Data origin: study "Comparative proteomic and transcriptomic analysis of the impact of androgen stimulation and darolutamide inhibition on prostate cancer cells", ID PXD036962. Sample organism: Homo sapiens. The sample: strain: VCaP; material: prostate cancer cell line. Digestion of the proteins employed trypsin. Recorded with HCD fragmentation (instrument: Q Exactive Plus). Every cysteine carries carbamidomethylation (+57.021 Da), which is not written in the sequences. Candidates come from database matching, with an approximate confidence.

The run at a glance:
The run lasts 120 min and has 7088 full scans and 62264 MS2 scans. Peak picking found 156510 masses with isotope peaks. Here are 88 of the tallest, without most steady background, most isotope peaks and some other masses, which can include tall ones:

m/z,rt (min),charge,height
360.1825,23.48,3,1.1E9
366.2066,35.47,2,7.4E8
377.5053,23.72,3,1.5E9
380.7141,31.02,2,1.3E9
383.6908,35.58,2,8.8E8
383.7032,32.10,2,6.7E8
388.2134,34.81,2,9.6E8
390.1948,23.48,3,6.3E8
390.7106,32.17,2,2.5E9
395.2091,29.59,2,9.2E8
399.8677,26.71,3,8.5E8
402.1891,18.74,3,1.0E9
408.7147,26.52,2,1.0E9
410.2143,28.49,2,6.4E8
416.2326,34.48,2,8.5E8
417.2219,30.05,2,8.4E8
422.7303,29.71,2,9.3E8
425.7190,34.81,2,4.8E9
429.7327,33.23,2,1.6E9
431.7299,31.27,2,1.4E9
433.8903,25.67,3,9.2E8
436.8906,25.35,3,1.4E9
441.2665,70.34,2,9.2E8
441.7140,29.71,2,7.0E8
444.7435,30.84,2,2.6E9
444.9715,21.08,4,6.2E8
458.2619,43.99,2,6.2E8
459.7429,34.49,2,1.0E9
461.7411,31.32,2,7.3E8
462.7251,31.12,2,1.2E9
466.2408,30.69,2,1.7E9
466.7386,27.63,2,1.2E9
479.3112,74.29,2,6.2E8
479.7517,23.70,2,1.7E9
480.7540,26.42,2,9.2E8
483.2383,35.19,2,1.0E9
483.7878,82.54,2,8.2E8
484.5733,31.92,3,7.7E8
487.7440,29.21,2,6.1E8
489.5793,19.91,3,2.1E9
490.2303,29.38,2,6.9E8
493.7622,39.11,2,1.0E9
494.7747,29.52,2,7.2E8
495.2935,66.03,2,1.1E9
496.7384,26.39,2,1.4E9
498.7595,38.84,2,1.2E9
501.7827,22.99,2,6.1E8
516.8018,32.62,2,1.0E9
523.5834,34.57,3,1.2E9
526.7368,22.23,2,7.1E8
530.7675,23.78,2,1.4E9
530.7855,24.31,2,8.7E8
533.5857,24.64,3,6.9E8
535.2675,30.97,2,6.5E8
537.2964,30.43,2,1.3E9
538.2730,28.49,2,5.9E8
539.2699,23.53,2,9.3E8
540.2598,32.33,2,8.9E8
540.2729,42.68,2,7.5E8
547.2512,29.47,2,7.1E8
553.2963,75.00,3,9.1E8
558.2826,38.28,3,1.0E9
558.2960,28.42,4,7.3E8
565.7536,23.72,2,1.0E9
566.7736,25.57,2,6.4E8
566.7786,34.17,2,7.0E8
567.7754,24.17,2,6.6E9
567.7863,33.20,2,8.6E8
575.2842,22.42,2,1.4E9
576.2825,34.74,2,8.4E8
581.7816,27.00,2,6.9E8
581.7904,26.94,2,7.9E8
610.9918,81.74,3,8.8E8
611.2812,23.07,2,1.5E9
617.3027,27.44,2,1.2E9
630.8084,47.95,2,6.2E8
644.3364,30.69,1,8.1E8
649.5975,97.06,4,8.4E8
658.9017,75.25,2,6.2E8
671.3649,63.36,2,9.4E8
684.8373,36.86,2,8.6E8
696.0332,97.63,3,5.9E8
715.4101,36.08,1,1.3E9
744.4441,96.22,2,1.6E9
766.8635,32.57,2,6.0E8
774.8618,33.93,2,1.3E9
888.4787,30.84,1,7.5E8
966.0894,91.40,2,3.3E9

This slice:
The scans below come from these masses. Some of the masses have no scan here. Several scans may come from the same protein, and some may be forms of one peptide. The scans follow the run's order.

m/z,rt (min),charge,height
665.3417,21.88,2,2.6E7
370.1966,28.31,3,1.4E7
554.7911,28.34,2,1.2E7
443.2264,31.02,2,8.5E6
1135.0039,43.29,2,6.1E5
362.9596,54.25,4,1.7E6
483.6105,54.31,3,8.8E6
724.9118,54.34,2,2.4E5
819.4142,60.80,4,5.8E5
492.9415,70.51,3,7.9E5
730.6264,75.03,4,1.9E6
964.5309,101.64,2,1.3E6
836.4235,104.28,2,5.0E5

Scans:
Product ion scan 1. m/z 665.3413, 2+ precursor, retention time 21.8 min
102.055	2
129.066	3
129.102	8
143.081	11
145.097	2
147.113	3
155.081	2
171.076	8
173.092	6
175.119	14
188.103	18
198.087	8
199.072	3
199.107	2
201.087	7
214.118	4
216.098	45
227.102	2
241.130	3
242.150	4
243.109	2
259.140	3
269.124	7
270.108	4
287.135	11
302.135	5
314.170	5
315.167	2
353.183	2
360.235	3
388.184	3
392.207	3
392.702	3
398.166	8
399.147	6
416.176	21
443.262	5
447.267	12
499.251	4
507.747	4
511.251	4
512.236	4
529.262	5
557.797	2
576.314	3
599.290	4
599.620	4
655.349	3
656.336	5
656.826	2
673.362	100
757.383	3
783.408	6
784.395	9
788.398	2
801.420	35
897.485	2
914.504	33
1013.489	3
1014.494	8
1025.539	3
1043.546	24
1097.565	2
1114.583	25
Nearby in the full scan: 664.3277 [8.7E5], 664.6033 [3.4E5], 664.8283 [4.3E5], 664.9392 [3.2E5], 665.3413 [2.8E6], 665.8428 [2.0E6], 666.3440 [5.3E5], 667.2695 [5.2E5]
What it could be:
1. NTAELQPESGKR | very high
Fragment ions:
imm. E: 102.055
int. TA-CO: 145.097
int. TA-H2O: 155.081
int. TA: 173.092
y1: 175.119
a2: 188.103
b2-H2O: 198.087
b2-NH3: 199.072
int. PE-CO: 199.107
int. AE: 201.087
b2: 216.098
int. PE: 227.102
int. LQ: 242.150
a3: 259.140
b3-H2O: 269.124
b3-NH3: 270.108
b3: 287.135
int. TAE: 302.135
int. AEL: 314.170
y3: 360.235
a4: 388.184
y7-H2O^2: 392.207
y7-NH3^2: 392.702
b4-H2O: 398.166
b4-NH3: 399.147
b4: 416.176
y4: 447.267
int. PESGK: 499.251
b5-H2O: 511.251
b5-NH3: 512.236
b5: 529.262
y10^2: 557.797
y5: 576.314
y6-H2O: 655.349
prec-H2O^2: 656.336
prec-NH3^2: 656.826
y6: 673.362
y7-H2O: 783.408
y7-NH3: 784.395
y7: 801.420
y8-NH3: 897.485
y8: 914.504
y9-H2O: 1025.539
y9: 1043.546
y10-NH3: 1097.565
y10: 1114.583
Probably mixed in: AAATPESQEPQAK, 2+, precursor 664.33. Ions: b2 143.081, y1 147.113, b3 214.118, b4 315.167, y4 443.262, y9 1013.489

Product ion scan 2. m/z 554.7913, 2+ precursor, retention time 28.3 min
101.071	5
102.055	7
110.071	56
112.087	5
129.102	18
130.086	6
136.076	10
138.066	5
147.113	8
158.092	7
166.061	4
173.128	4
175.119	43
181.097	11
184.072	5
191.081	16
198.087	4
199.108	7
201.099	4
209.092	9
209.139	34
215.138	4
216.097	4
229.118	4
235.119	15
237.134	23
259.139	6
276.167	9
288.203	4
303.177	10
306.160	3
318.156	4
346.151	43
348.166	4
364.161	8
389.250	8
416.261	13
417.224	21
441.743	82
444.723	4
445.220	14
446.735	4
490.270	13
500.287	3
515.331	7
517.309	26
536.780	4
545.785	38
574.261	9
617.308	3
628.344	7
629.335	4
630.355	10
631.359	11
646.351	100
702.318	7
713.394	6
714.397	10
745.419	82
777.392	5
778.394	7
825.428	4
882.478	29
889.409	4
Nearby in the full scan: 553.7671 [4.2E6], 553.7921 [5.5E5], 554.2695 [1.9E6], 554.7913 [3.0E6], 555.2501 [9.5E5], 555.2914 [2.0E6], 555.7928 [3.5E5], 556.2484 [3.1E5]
What it could be:
1. EPHVEQITR | very high
Fragment ions:
imm. Q: 101.071
a1: 102.055
imm. H: 110.071
imm. R-NH3: 112.087
y1-NH3: 158.092
y1: 175.119
a2: 199.108
b2-H2O: 209.092
int. HV-CO: 209.139
int. IT: 215.138
int. VE: 229.118
int. PH: 235.119
int. HV: 237.134
y2-NH3: 259.139
y2: 276.167
b3-H2O: 346.151
b3: 364.161
y3: 389.250
y7^2: 441.743
b4-H2O: 445.220
y8^2: 490.270
y4-NH3: 500.287
y4: 517.309
prec-H2O^2: 545.785
b5-H2O: 574.261
y5-H2O: 628.344
y5: 646.351
b6-H2O: 702.318
y6: 745.419
y7: 882.478

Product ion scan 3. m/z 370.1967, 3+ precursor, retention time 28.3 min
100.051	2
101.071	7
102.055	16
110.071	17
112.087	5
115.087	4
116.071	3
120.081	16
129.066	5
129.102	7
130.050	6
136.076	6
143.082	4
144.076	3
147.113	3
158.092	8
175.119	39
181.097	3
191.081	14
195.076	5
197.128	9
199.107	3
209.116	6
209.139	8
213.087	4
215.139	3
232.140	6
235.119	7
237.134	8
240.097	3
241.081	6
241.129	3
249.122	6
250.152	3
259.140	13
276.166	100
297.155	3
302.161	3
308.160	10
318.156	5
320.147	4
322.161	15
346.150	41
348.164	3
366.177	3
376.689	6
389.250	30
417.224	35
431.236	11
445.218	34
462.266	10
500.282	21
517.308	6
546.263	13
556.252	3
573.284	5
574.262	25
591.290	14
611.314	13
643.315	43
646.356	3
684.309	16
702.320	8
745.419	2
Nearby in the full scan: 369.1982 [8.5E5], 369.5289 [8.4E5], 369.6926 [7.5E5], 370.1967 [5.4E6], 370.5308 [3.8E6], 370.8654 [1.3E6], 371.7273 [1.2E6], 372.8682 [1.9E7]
The same neutral mass as scan 2, at another charge and at about the same time. The peaks in common include that scan's y1, y2, y3, y4, y5 and y6.
What it could be:
1. EPHVEQITR | very high
Fragment ions:
imm. Q: 101.071
a1: 102.055
imm. H: 110.071
imm. R-NH3: 112.087
y1-NH3: 158.092
y1: 175.119
int. IT-H2O: 197.128
a2: 199.107
int. HV-CO: 209.139
int. IT: 215.139
int. PH: 235.119
int. HV: 237.134
y4-H2O^2: 250.152
y2-NH3: 259.140
y2: 276.166
b3-H2O: 346.150
int. HVE-H2O: 348.164
int. HVE: 366.177
y3: 389.250
b4-H2O: 445.218
y4-NH3: 500.282
y4: 517.308
b5-H2O: 574.262
int. PHVEQ: 591.290
y5: 646.356
b6-H2O: 702.320
y6: 745.419

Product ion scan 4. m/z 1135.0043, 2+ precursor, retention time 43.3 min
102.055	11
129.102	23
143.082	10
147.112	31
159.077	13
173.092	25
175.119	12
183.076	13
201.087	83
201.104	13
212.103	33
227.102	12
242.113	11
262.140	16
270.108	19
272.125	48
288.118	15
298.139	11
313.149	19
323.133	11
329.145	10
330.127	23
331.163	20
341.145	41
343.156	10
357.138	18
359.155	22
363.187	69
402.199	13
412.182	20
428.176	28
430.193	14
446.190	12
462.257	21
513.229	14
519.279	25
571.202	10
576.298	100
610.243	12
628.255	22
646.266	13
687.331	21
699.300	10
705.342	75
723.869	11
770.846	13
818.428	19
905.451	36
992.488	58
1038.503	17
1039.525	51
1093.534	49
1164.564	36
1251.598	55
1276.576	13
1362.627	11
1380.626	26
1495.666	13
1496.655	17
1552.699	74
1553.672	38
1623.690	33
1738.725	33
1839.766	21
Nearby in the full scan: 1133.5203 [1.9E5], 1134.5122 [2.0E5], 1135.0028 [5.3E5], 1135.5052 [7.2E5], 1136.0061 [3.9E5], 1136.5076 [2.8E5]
What it could be:
1. AEASATDAGDESATSSIEGGVTDK | very high
Fragment ions:
imm. E: 102.055
y1-H2O: 129.102
y1: 147.112
int. AS: 159.077
a2: 173.092
b2-H2O: 183.076
b2: 201.087
y2: 262.140
int. EAS-H2O: 270.108
b3: 272.125
int. EAS: 288.118
a4: 331.163
b4-H2O: 341.145
b4: 359.155
y3: 363.187
a5: 402.199
b5-H2O: 412.182
b5: 430.193
y4: 462.257
b6-H2O: 513.229
y5: 519.279
y6: 576.298
b7-H2O: 628.255
b7: 646.266
y7-H2O: 687.331
b8-H2O: 699.300
y7: 705.342
y8: 818.428
y9: 905.451
y10: 992.488
y11: 1093.534
y12: 1164.564
y13: 1251.598
y14-H2O: 1362.627
y15: 1495.666
y16: 1552.699

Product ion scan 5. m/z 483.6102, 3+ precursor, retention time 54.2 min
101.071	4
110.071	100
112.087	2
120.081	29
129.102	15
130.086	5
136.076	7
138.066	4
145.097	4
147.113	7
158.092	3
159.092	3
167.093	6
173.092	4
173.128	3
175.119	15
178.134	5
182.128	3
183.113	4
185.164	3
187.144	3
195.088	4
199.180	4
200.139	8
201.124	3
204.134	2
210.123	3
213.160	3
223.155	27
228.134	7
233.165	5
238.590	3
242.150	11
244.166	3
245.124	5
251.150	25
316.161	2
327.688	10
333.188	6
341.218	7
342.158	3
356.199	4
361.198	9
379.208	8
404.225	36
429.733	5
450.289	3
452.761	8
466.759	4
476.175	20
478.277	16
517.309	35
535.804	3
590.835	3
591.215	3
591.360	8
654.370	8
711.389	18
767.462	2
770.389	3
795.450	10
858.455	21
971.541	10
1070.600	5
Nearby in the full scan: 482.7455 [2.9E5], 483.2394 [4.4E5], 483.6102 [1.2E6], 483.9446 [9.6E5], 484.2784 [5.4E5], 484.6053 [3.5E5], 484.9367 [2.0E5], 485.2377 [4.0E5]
What it could be:
1. HLQVIFGHLAASR | very high
Fragment ions:
imm. Q: 101.071
imm. H: 110.071
imm. R-NH3: 112.087
imm. F: 120.081
y1-NH3: 158.092
int. GH-CO: 167.093
y1: 175.119
int. VI-CO: 185.164
int. GH: 195.088
int. QV-CO: 200.139
int. VI: 213.160
a2: 223.155
int. QV: 228.134
int. LQ: 242.150
y2-NH3: 245.124
b2: 251.150
y3-NH3: 316.161
y6^2: 327.688
y3: 333.188
int. LQV: 341.218
int. FGH: 342.158
y7^2: 356.199
b3-H2O: 361.198
b3: 379.208
y4: 404.225
y8^2: 429.733
b8^2: 466.759
b4: 478.277
y5: 517.309
y10^2: 535.804
y11-H2O^2: 590.835
b5: 591.360
y6: 654.370
y7: 711.389
b7: 795.450
y8: 858.455
y9: 971.541
y10: 1070.600

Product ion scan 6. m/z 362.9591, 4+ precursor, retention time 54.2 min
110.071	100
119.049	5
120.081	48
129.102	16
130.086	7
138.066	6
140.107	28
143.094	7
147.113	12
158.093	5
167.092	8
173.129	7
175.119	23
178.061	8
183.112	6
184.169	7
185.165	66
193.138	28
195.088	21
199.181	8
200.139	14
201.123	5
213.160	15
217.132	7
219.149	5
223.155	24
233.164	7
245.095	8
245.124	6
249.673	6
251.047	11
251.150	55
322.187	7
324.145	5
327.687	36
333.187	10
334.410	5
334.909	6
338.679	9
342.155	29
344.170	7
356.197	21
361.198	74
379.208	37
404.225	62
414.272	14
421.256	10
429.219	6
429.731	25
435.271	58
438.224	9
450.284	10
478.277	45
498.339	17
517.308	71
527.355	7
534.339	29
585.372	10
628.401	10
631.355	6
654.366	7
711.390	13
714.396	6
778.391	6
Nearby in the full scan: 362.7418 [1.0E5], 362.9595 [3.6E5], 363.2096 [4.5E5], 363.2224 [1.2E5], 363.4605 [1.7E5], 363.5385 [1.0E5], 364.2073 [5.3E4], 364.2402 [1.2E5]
Same neutral mass as scan 5, in a different charge state and at about the same time. Shared peaks include that scan's y3, y4, y5, y6, y6^2, y7, y7^2 and y8^2.
What it could be:
1. HLQVIFGHLAASR | very high
Fragment ions:
imm. H: 110.071
imm. F: 120.081
y1-NH3: 158.093
int. GH-CO: 167.092
y1: 175.119
int. VI-CO: 185.165
int. GH: 195.088
int. VI: 213.160
a2: 223.155
y2-NH3: 245.124
b2: 251.150
int. HLA: 322.187
y6^2: 327.687
y3: 333.187
int. FGH: 342.155
y7^2: 356.197
b3-H2O: 361.198
b3: 379.208
y4: 404.225
y8^2: 429.731
a4: 450.284
b4: 478.277
y5: 517.308
y6: 654.366
y7: 711.390

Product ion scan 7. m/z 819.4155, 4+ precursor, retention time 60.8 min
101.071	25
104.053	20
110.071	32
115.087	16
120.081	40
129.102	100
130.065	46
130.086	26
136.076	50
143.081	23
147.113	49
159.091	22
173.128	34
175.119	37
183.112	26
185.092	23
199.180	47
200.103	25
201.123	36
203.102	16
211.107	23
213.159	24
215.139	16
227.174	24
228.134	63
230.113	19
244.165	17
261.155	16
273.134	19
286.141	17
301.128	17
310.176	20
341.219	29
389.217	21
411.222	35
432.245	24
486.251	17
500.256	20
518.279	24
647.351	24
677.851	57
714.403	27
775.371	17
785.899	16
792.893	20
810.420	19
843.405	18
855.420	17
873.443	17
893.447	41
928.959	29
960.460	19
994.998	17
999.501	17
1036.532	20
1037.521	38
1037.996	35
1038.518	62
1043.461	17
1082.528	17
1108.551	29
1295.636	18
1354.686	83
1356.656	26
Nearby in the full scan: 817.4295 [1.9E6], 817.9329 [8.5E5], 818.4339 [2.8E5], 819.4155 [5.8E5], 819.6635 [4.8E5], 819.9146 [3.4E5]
What it could be:
1. LNSEGKLEQTVSMATTTQPMTQHLHVTYK picked at isotope +1 | high
Fragment ions:
imm. Q: 101.071
imm. M: 104.053
imm. H: 110.071
y1-H2O: 129.102
y1-NH3: 130.086
imm. Y: 136.076
y1: 147.113
b2-NH3: 211.107
b2: 228.134
y2: 310.176
y3: 411.222
b9^2: 500.256
y5: 647.351
y11^2: 677.851
y15^2: 893.447
y16^2: 928.959
b18^2: 960.460
b9: 999.501
y18^2: 1037.996
b10-H2O: 1082.528
y11: 1354.686

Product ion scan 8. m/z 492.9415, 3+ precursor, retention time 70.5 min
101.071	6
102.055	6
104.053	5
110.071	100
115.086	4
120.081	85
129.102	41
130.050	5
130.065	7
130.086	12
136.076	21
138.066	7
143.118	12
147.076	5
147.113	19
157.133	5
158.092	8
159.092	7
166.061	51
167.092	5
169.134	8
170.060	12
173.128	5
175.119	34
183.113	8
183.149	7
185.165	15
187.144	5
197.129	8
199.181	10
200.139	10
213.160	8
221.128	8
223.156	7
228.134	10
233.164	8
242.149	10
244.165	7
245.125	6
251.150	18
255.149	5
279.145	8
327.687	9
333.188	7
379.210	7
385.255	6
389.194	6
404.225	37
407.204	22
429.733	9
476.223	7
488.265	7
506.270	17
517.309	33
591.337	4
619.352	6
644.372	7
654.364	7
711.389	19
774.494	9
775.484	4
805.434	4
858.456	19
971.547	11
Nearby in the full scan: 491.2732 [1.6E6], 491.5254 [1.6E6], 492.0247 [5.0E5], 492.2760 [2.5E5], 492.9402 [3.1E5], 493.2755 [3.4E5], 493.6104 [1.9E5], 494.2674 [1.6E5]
Relative to scan 5, the neutral mass is about 27.99 Da heavier. Shared peaks include scan 5's y4, y5, y6, y6^2, y7, y8, y8^2 and y9. Shifted by that mass: scan 5's b2 to 279.145, b3 to 407.204, b4 to 506.270, b5 to 619.352.
What it could be:
1. (fo)-HLQVIFGHLAASR | high
Fragment ions:
imm. Q: 101.071
imm. H: 110.071
imm. F: 120.081
a1: 138.066
y1-NH3: 158.092
b1: 166.061
y1: 175.119
int. VI-CO: 185.165
int. QV-CO: 200.139
int. VI: 213.160
int. QV: 228.134
int. LQ: 242.149
y2-NH3: 245.125
a2: 251.150
b2: 279.145
y6^2: 327.687
y3: 333.188
a3: 379.210
b3-H2O: 389.194
y4: 404.225
b3: 407.204
y8^2: 429.733
b4-H2O: 488.265
b4: 506.270
y5: 517.309
b5: 619.352
y6: 654.364
y7: 711.389
b7-H2O: 805.434
y8: 858.456
y9: 971.547

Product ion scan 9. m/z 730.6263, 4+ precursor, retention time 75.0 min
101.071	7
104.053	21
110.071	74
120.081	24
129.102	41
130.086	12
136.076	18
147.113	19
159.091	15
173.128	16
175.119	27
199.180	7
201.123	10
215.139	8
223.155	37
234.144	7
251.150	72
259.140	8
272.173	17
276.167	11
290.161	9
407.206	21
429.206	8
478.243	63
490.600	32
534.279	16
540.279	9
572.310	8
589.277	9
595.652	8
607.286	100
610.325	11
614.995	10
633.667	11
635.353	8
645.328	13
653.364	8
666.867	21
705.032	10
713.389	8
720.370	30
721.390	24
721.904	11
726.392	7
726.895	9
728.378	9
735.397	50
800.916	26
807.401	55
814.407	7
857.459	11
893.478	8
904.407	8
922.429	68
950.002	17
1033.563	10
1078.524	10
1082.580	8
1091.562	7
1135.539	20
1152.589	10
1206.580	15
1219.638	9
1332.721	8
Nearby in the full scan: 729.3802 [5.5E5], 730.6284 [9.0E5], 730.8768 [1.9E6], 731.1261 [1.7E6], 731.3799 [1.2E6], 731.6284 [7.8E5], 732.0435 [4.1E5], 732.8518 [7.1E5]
What it could be:
1. HLTTSITTLNHLHMLAGGVDSLEAMTR | very high
Fragment ions:
imm. M: 104.053
imm. H: 110.071
int. SI-CO: 173.128
y1: 175.119
int. SI: 201.123
int. LT: 215.139
a2: 223.155
b2: 251.150
y2-NH3: 259.140
y2: 276.167
y3: 407.206
y4: 478.243
b13^3: 490.600
b14^3: 534.279
b5: 540.279
y5-H2O: 589.277
b16^3: 595.652
y5: 607.286
b11^2: 610.325
b18^3: 633.667
b6-H2O: 635.353
b6: 653.364
b12^2: 666.867
b20^3: 705.032
y6: 720.370
b13-H2O^2: 726.392
b13-H2O^2 13C: 726.895
b13^2: 735.397
b14^2: 800.916
y7: 807.401
b15^2: 857.459
y8: 922.429
b18^2: 950.002
y10: 1078.524
b10: 1082.580
b21-H2O^2: 1091.562
y11: 1135.539
y12: 1206.580
b11: 1219.638
b12: 1332.721

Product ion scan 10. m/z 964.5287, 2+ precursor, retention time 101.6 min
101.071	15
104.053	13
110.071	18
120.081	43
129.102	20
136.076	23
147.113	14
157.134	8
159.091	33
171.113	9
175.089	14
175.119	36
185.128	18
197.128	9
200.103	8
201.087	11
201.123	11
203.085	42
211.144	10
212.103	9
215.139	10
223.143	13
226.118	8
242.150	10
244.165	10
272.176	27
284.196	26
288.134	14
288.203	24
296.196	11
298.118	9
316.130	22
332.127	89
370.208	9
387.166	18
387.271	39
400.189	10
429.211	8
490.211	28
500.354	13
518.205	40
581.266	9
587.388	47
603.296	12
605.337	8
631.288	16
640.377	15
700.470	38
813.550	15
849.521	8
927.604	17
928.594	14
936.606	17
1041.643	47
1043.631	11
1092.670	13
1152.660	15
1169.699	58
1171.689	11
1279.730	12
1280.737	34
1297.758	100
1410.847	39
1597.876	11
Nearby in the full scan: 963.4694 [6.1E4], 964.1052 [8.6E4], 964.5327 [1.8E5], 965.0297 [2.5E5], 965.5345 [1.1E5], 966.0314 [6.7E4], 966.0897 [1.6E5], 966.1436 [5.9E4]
What it could be:
1. MAEWIQQNNILSIVLR | very high
Fragment ions:
imm. Q: 101.071
imm. M: 104.053
imm. W: 159.091
a2: 175.089
y1: 175.119
int. AE: 201.087
int. LS: 201.123
b2: 203.085
int. IQ: 242.150
int. EW-CO: 288.134
y2: 288.203
int. EW-H2O: 298.118
int. EW: 316.130
b3: 332.127
int. IQQ: 370.208
int. AEW: 387.166
y3: 387.271
int. EWI: 429.211
a4: 490.211
y4: 500.354
b4: 518.205
y5: 587.388
a5: 603.296
b5: 631.288
y11-H2O^2: 640.377
y6: 700.470
y7: 813.550
y8: 927.604
y9: 1041.643
y10-NH3: 1152.660
y10: 1169.699
y11-NH3: 1280.737
y11: 1297.758
y12: 1410.847

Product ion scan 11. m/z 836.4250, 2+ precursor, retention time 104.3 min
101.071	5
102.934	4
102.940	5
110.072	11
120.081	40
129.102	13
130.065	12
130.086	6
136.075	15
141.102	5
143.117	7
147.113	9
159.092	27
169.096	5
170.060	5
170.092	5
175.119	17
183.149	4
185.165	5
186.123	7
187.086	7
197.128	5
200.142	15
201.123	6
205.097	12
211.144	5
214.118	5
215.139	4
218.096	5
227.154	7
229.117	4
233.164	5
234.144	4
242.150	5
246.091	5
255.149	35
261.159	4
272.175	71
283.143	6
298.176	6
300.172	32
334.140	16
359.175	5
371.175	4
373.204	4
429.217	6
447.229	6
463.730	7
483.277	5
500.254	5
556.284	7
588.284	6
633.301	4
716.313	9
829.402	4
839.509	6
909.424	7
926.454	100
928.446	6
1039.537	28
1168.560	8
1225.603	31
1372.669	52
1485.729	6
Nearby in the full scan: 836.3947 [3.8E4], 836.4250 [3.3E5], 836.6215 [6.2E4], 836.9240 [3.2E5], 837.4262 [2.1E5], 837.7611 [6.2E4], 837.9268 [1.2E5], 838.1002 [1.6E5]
What it could be:
1. WLFGELPLCYFAR | very high
Fragment ions:
imm. F: 120.081
imm. Y: 136.075
imm. W: 159.092
y1: 175.119
int. LP-CO: 183.149
int. FG: 205.097
int. LP: 211.144
int. LF-CO: 233.164
int. LF: 261.159
a2: 272.175
b2: 300.172
int. FGE: 334.140
int. PLC: 371.175
y7^2: 463.730
y4: 556.284
b5: 633.301
y5: 716.313
y6: 829.402
y7-NH3: 909.424
y7: 926.454
y8: 1039.537
y10: 1225.603
y11: 1372.669

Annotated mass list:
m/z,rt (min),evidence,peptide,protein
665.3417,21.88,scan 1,NTAELQPESGKR,PPM1G
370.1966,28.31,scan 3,EPHVEQITR,THAP4
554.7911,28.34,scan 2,EPHVEQITR,THAP4
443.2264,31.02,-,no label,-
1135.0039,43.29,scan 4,AEASATDAGDESATSSIEGGVTDK,THAP4
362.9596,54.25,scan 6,HLQVIFGHLAASR,USP9X
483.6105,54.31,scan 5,HLQVIFGHLAASR,USP9X
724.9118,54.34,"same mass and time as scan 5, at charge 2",HLQVIFGHLAASR,USP9X
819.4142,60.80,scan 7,LNSEGKLEQTVSMATTTQPMTQHLHVTYK picked at isotope +1,THAP4
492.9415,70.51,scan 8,(fo)-HLQVIFGHLAASR,USP9X
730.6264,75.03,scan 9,HLTTSITTLNHLHMLAGGVDSLEAMTR,VPS53
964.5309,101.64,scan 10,MAEWIQQNNILSIVLR,USP9X
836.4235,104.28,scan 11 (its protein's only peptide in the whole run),WLFGELPLCYFAR,TBC1D24 (rests on one peptide)

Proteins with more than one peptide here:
- Scans 2, 3, 4 and 7: 3 peptides of Peroxynitrite isomerase THAP4 (THAP4, Q8WY91). These scans cover residues 190-213, 533-541 and 545-573 of its 577 residues.
- Scans 5, 6, 8 and 10: 2 peptides of Ubiquitin carboxyl-terminal hydrolase 9X (USP9X, Q93008). These scans cover residues 386-401 and 1646-1658 of its 2554 residues.